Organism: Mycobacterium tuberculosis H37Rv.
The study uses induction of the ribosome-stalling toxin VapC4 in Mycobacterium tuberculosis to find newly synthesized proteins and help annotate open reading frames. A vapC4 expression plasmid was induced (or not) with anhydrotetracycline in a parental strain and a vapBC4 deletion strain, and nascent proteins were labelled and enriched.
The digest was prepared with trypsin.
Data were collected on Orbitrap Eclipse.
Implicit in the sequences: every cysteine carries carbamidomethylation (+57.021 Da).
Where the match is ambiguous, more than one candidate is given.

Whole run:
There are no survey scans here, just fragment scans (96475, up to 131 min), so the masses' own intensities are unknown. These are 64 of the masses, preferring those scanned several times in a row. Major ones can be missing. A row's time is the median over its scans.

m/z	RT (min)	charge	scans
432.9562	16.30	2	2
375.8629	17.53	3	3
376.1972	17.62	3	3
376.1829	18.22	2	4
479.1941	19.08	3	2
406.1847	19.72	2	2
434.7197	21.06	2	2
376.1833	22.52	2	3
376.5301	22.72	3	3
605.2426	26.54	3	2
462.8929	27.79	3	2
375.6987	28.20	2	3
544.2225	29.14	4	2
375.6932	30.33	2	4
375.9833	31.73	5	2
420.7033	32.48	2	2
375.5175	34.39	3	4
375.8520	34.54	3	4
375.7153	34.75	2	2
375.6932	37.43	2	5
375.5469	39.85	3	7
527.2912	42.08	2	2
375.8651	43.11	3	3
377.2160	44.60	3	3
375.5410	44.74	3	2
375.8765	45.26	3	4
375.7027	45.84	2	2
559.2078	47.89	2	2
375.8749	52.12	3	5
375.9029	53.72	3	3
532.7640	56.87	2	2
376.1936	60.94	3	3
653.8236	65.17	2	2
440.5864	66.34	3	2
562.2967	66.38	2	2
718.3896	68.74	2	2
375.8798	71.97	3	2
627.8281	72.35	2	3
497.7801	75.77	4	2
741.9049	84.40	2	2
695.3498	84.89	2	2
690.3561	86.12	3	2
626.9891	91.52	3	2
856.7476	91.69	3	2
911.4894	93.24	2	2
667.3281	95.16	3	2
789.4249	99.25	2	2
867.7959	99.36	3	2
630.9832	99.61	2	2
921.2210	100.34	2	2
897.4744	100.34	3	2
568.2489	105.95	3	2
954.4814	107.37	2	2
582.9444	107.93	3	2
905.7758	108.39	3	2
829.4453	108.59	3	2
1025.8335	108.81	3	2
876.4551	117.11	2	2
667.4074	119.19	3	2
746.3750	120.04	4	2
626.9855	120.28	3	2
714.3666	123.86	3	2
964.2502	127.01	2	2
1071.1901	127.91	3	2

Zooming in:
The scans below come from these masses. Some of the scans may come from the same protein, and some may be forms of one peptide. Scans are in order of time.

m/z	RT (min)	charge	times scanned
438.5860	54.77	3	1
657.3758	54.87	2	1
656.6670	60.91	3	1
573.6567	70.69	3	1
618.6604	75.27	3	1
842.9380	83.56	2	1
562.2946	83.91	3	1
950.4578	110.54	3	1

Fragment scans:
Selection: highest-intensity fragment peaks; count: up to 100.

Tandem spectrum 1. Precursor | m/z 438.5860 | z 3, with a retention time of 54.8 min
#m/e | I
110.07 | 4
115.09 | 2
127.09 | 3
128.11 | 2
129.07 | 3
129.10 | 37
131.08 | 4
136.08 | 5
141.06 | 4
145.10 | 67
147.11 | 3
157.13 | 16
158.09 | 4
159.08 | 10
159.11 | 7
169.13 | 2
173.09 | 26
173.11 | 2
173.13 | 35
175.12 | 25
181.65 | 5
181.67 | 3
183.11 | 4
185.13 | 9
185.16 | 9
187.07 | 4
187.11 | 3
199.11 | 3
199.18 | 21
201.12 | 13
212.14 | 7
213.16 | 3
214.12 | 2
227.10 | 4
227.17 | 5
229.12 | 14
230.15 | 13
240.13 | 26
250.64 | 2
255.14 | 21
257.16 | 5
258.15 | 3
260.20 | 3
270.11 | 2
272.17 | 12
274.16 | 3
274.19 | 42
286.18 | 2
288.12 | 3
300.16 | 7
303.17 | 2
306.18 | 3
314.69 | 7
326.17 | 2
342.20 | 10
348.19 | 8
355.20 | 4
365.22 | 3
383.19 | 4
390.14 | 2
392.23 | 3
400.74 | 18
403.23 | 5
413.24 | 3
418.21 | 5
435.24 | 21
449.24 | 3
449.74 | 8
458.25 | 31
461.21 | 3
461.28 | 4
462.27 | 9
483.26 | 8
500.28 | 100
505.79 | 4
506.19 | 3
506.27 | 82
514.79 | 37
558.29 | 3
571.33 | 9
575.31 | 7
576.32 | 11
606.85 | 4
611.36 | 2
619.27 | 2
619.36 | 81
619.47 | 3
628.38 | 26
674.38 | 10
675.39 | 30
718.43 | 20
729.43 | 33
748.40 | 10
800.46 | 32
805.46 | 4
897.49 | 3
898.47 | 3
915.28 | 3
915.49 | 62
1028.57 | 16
Proposed peptide: TAILDATKPEVR [0.99]
Source protein: Anti-sigma-K factor RskA (rskA, P9WGX5)
Matched peaks: 145.10 a(2), 157.13 int(AI-CO), 158.09 y(1)-NH3, 173.09 b(2), 175.12 y(1), 185.13 int(AI), 187.07 int(DA), 199.11 int(PE-CO), 199.18 int(IL-CO), 201.12 int(LD-CO), 212.14 int(TK-H2O), 227.10 int(PE), 227.17 int(IL), 229.12 int(LD), 230.15 int(TK), 250.64 y(4)²⁺, 257.16 y(2)-NH3, 270.11 int(DAT-H2O), 274.19 y(2), 286.18 b(3), 288.12 int(DAT), 300.16 int(LDA), 306.18 y(5)-NH3²⁺, 314.69 y(5)²⁺, 326.17 int(PEV), 342.20 int(ILD), 355.20 int(KPE), 365.22 y(6)²⁺, 400.74 y(7)²⁺, 403.23 y(3), 413.24 int(AILD), 449.24 y(8)-H2O²⁺, 449.74 y(8)-NH3²⁺, 458.25 y(8)²⁺, 483.26 y(4)-NH3, 500.28 y(4), 505.79 y(9)-H2O²⁺, 506.27 y(9)-NH3²⁺, 514.79 y(9)²⁺, 571.33 y(10)²⁺, 606.85 y(11)²⁺, 628.38 y(5), 729.43 y(6), 800.46 y(7), 897.49 y(8)-H2O, 898.47 y(8)-NH3, 915.49 y(8), 1028.57 y(9)
Probable co-eluting peptide: ASVLAYPR (2+), giving 159.08 b(2), 258.15 b(3), 272.17 y(2), 435.24 y(3), 619.36 y(5), 718.43 y(6), 805.46 y(7)

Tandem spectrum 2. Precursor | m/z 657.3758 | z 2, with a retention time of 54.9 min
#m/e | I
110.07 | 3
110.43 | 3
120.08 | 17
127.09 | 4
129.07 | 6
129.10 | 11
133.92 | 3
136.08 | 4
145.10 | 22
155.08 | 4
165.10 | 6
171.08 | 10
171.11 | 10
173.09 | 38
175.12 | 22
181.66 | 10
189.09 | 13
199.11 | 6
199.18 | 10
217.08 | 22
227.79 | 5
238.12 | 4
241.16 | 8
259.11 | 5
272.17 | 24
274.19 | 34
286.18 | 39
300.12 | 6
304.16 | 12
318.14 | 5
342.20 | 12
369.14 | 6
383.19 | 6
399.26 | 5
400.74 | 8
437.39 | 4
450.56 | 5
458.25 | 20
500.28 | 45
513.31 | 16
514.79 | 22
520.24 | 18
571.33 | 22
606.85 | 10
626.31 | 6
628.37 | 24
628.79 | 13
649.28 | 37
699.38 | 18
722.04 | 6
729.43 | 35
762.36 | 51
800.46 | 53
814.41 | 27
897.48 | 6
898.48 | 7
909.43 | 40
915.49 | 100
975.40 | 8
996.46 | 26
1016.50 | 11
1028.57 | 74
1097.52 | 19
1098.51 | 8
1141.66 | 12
The same neutral mass as scan 1, at another charge and at about the same time. The peaks in common include that scan's y(7), y(7)²⁺, y(8), y(8)²⁺, y(9), y(9)²⁺, y(10)²⁺ and y(11)²⁺.
Proposed peptide: TAILDATKPEVR [0.99]
Source protein: Anti-sigma-K factor RskA (rskA, P9WGX5)
Matched peaks: 145.10 a(2), 155.08 b(2)-H2O, 173.09 b(2), 175.12 y(1), 274.19 y(2), 286.18 b(3), 342.20 int(ILD), 399.26 b(4), 400.74 y(7)²⁺, 458.25 y(8)²⁺, 500.28 y(4), 514.79 y(9)²⁺, 571.33 y(10)²⁺, 606.85 y(11)²⁺, 729.43 y(6), 800.46 y(7), 897.48 y(8)-H2O, 898.48 y(8)-H2O 13C, 915.49 y(8), 1028.57 y(9), 1141.66 y(10)
Probable co-eluting peptide: TDTSFIESEER (2+), giving 217.08 b(2), 304.16 y(2), 520.24 y(4), 649.28 y(5), 762.36 y(6), 909.43 y(7), 996.46 y(8), 1097.52 y(9)

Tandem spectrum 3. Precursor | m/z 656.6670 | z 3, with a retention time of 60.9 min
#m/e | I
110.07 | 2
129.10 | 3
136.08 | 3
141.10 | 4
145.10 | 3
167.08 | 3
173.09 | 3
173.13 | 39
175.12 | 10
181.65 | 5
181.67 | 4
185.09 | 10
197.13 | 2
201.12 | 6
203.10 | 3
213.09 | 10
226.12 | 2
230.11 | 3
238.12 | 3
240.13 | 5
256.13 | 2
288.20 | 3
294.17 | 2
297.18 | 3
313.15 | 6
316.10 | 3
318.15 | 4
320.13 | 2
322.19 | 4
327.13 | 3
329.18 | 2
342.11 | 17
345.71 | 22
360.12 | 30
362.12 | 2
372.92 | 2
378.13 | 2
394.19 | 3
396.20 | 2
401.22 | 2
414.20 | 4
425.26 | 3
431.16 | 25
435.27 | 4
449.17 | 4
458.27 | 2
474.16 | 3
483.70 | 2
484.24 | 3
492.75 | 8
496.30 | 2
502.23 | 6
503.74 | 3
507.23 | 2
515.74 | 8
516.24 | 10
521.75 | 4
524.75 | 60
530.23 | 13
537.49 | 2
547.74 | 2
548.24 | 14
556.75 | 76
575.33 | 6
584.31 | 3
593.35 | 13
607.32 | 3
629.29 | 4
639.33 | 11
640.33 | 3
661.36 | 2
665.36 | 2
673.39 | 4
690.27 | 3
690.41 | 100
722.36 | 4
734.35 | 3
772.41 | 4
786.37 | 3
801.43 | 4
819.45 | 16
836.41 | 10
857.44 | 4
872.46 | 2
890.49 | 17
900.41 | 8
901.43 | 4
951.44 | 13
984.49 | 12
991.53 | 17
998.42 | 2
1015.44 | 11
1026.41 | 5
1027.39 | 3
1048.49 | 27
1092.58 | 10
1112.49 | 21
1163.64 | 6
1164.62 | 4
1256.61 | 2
Proposed peptide: ETM(ox)AVVSAATTAEPPAHLR [0.99]
Source protein: Anti-sigma-K factor RskA (rskA, P9WGX5)
Matched peaks: 110.07 H immonium, 175.12 y(1), 203.10 a(2), 213.09 b(2)-H2O, 230.11 int(SAA), 288.20 y(2), 297.18 y(5)²⁺, 318.15 int(M(ox)AV), 320.13 int(TM(ox)A), 329.18 int(VSAA), 345.71 y(6)²⁺, 360.12 b(3)-H2O, 378.13 b(3), 401.22 y(7)-H2O²⁺, 425.26 y(3), 431.16 b(4)-H2O, 449.17 b(4), 484.24 b(5)-CH4SO, 496.30 y(4), 530.23 b(5)-H2O, 548.24 b(5), 593.35 y(5), 629.29 b(6)-H2O, 673.39 y(6)-NH3, 690.41 y(6), 734.35 b(7), 801.43 y(7)-H2O, 819.45 y(7), 872.46 y(8)-H2O, 890.49 y(8), 984.49 precursor²⁺, 991.53 y(9), 1092.58 y(10), 1163.64 y(11)
Probable co-eluting peptide: TVPDNM(ox)GM(ox)LFR (2+), giving 201.12 b(2), 322.19 y(2), 435.27 y(3), 639.33 y(5), 786.37 y(6), 900.41 y(7), 1015.44 y(8), 1112.49 y(9)

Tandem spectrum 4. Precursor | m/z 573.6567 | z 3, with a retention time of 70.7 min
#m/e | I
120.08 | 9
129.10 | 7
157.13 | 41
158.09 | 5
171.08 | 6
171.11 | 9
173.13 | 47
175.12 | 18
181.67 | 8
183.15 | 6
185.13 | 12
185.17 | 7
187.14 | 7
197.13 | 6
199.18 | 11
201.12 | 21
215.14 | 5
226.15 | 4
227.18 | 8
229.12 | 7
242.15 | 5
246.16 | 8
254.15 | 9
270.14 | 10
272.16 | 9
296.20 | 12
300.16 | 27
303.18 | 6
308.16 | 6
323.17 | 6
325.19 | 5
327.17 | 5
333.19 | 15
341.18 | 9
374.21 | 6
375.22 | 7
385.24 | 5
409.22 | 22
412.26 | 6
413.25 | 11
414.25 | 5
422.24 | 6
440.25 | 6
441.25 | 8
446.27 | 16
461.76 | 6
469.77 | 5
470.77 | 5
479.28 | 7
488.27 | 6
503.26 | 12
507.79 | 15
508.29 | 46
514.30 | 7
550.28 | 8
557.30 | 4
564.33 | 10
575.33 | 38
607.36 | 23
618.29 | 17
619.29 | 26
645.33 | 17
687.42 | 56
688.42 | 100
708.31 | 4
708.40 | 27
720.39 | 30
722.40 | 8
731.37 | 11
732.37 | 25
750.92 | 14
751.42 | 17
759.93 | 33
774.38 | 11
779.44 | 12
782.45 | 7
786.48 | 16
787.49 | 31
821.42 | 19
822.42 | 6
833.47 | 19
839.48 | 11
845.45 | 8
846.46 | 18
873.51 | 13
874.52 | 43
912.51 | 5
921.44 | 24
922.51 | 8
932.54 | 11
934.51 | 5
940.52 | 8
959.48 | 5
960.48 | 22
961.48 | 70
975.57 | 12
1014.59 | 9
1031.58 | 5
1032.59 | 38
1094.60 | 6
Proposed peptide: TVSRPLGAGTATVVFSR [0.99]
Source protein: Anti-sigma-K factor RskA (rskA, P9WGX5)
Matched peaks: 120.08 F immonium, 158.09 y(1)-NH3, 173.13 a(2), 175.12 y(1), 201.12 b(2), 242.15 int(LGA), 254.15 int(ATV-H2O), 270.14 b(3)-H2O, 272.16 int(ATV), 409.22 y(3), 461.76 b(10)-H2O²⁺, 470.77 b(10)²⁺, 508.29 y(4), 607.36 y(5), 708.40 y(6), 750.92 y(15)-H2O²⁺, 751.42 y(15)-NH3²⁺, 759.93 y(15)²⁺, 779.44 y(7), 782.45 b(8), 839.48 b(9), 922.51 b(10)-H2O, 940.52 b(10), 1094.60 b(12)-H2O
Probable co-eluting peptide: AIDLIDEAGAR (2+), giving 185.13 b(2), 246.16 y(2), 300.16 b(3), 303.18 y(3), 374.21 y(4), 503.26 y(5), 618.29 y(6), 731.37 y(7), 959.48 y(9)

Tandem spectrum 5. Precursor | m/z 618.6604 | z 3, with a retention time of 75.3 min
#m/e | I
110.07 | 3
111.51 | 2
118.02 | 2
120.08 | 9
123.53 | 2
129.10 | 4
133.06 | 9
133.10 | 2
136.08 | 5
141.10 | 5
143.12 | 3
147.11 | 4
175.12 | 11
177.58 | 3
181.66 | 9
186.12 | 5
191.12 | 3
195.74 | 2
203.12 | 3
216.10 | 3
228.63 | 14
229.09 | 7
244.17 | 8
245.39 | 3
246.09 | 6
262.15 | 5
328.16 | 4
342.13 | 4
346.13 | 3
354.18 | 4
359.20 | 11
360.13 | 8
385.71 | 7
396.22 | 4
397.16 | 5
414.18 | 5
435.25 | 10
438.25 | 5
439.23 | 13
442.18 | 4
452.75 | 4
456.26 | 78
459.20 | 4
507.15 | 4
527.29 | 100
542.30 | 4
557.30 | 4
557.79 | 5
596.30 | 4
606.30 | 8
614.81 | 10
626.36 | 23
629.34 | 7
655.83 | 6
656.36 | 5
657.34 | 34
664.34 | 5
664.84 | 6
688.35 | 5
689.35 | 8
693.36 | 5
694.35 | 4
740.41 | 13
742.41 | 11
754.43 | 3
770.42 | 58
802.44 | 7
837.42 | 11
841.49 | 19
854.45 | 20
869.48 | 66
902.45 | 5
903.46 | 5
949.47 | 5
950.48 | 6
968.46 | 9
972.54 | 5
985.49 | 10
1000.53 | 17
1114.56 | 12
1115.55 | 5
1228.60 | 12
Proposed peptide: DRNTGLLVMNNVAPPSR [0.99]
Source protein: Anti-sigma-K factor RskA (rskA, P9WGX5)
Matched peaks: 175.12 y(1), 228.63 y(4)²⁺, 229.09 int(NN), 246.09 int(MN), 262.15 y(2), 328.16 int(NNV), 359.20 y(3), 360.13 int(MNN), 385.71 b(7)²⁺, 435.25 b(8)²⁺, 438.25 y(4)-H2O, 439.23 y(4)-NH3, 456.26 y(4), 459.20 int(VMNN), 527.29 y(5), 557.79 b(10)²⁺, 606.30 b(11)-NH3²⁺, 614.81 b(11)²⁺, 626.36 y(6), 629.34 a(6), 655.83 b(12)-NH3²⁺, 657.34 b(6), 664.34 b(12)²⁺, 664.84 b(12)²⁺ 13C, 740.41 y(7), 770.42 b(7), 837.42 y(8)-NH3, 841.49 a(8), 854.45 y(8), 869.48 b(8), 968.46 y(9)-NH3, 985.49 y(9), 1000.53 b(9), 1114.56 b(10), 1228.60 b(11)

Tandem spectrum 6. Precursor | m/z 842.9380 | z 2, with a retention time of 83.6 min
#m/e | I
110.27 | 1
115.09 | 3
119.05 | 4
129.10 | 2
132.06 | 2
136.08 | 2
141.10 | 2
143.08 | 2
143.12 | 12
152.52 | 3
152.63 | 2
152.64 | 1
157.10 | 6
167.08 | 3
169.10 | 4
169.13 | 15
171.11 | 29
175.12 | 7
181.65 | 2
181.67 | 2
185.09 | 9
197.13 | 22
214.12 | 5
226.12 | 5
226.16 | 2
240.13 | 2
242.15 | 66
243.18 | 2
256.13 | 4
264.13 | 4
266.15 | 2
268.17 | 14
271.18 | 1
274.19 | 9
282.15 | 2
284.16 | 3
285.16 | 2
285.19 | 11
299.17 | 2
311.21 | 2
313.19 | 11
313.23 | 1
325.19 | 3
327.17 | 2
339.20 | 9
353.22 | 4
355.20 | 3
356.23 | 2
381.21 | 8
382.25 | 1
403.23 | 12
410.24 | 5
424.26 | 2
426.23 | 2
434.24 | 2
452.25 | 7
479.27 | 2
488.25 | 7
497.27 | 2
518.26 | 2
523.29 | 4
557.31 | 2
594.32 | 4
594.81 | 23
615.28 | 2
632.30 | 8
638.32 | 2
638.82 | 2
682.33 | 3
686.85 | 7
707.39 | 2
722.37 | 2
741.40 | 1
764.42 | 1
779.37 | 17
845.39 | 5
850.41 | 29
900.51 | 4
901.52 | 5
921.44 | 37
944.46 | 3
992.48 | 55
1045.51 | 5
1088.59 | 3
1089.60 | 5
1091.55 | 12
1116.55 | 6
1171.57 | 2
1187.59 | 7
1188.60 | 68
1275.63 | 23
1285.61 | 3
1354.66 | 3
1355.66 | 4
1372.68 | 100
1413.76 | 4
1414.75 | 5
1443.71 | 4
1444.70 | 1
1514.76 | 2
Proposed peptide: VAAAPSPVAAAFNDEVR [0.99]
Source protein: Anti-sigma-K factor RskA (rskA, P9WGX5)
Matched peaks: 115.09 int(AA-CO), 141.10 int(AP-CO), 143.08 int(AA), 143.12 a(2), 157.10 int(PS-CO), 167.08 int(PS-H2O), 169.10 int(AP), 169.13 int(PV-CO), 171.11 b(2), 175.12 y(1), 185.09 int(PS), 197.13 int(PV), 214.12 int(AAA), 240.13 int(AAP), 242.15 b(3), 256.13 int(APS), 264.13 int(PSP-H2O), 266.15 int(SPV-H2O), 268.17 int(PVA), 274.19 y(2), 282.15 int(PSP), 284.16 int(SPV), 285.19 a(4), 313.19 b(4), 327.17 int(AAPS), 339.20 int(PVAA), 355.20 int(SPVA), 381.21 int(PSPV), 403.23 y(3), 410.24 b(5), 452.25 int(PSPVA), 479.27 b(6)-H2O, 497.27 b(6), 518.26 y(4), 523.29 int(PSPVAA), 594.32 b(7), 594.81 y(11)²⁺, 615.28 y(5)-NH3, 632.30 y(5), 638.32 y(12)²⁺, 686.85 y(13)²⁺, 722.37 y(14)²⁺, 779.37 y(6), 850.41 y(7), 921.44 y(8), 992.48 y(9), 1091.55 y(10), 1171.57 y(11)-NH3, 1188.60 y(11), 1275.63 y(12), 1354.66 y(13)-H2O, 1355.66 y(13)-NH3, 1372.68 y(13), 1443.71 y(14), 1514.76 y(15)

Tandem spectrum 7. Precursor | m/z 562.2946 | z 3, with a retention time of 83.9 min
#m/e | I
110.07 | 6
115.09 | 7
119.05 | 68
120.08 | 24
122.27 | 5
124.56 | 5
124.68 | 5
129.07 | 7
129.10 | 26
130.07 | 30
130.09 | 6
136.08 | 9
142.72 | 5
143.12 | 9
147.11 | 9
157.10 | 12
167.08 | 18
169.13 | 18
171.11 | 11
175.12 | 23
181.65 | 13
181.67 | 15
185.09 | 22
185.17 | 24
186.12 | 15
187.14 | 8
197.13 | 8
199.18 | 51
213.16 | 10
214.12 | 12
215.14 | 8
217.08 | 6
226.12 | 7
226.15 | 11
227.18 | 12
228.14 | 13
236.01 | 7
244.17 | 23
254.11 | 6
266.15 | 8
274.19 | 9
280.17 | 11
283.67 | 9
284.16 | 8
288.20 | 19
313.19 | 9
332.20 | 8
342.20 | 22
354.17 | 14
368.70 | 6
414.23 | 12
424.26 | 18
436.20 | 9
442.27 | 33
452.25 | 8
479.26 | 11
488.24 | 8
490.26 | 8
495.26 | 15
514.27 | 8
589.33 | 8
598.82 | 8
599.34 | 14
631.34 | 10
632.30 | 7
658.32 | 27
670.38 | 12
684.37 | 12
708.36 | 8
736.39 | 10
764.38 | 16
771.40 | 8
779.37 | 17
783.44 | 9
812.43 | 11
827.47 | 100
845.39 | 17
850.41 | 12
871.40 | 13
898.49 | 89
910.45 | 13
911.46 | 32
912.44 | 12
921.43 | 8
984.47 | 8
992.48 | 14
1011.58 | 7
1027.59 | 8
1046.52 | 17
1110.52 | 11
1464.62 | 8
The same neutral mass as scan 6, at another charge and at about the same time. Shared peaks include that scan's b(2), b(4), y(1), y(2), y(5), y(6), y(7) and y(9).
Proposed peptide: VAAAPSPVAAAFNDEVR [0.90]
Source protein: Anti-sigma-K factor RskA (rskA, P9WGX5)
Matched peaks: 120.08 F immonium, 143.12 a(2), 171.11 b(2), 175.12 y(1), 274.19 y(2), 313.19 b(4), 479.26 b(6)-H2O, 632.30 y(5), 779.37 y(6), 850.41 y(7), 992.48 y(9)

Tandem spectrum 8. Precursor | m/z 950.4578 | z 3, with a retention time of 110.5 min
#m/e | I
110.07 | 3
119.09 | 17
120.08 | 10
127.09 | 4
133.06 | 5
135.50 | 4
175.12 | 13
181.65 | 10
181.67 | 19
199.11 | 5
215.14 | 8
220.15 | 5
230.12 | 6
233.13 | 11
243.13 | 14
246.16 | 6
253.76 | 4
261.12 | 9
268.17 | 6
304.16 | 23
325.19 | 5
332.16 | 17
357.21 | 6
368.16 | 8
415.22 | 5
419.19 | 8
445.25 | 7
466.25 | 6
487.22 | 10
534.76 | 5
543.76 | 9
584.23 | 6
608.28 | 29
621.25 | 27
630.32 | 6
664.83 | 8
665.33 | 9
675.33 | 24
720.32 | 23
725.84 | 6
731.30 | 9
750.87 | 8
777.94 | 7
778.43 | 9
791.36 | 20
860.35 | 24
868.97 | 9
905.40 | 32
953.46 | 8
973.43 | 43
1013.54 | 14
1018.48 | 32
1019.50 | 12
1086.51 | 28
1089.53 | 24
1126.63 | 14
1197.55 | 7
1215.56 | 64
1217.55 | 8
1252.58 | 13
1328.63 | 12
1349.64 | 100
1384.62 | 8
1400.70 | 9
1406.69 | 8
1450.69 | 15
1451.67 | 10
Proposed peptide: TEHTDFELLELATPYALNAVSDDER [0.99]
Source protein: Anti-sigma-K factor RskA (rskA, P9WGX5)
Matched peaks: 110.07 H immonium, 120.08 F immonium, 175.12 y(1), 199.11 int(TP), 215.14 int(EL-CO), 233.13 int(PY-CO), 243.13 int(EL), 261.12 int(PY), 304.16 y(2), 332.16 int(PYA), 368.16 b(3), 419.19 y(3), 445.25 int(PYAL), 487.22 b(8)²⁺, 534.76 b(9)-H2O²⁺, 543.76 b(9)²⁺, 584.23 b(5), 608.28 b(10)²⁺, 621.25 y(5), 630.32 int(PYALNA), 664.83 b(11)²⁺, 665.33 b(11)²⁺ 13C, 675.33 y(12)²⁺, 720.32 y(6), 725.84 y(13)²⁺, 731.30 b(6), 750.87 b(13)²⁺, 791.36 y(7), 860.35 b(7), 905.40 y(8), 973.43 b(8), 1018.48 y(9), 1086.51 b(9), 1089.53 y(10), 1197.55 b(10)-H2O, 1215.56 b(10), 1252.58 y(11), 1328.63 b(11), 1349.64 y(12), 1450.69 y(13)

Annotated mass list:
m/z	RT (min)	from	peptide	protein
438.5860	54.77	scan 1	TAILDATKPEVR	rskA
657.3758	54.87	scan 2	TAILDATKPEVR	rskA
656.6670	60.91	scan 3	ETM(ox)AVVSAATTAEPPAHLR	rskA
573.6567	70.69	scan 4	TVSRPLGAGTATVVFSR	rskA
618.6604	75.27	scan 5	DRNTGLLVMNNVAPPSR	rskA
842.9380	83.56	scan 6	VAAAPSPVAAAFNDEVR	rskA
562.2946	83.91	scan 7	VAAAPSPVAAAFNDEVR	rskA
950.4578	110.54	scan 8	TEHTDFELLELATPYALNAVSDDER	rskA

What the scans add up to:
- Scans 1, 2, 3, 4, 5, 6, 7 and 8: 6 peptides of Anti-sigma-K factor RskA (rskA, P9WGX5). These scans cover residues 2-26, 33-49, 53-83 and 132-165 of its 232 residues.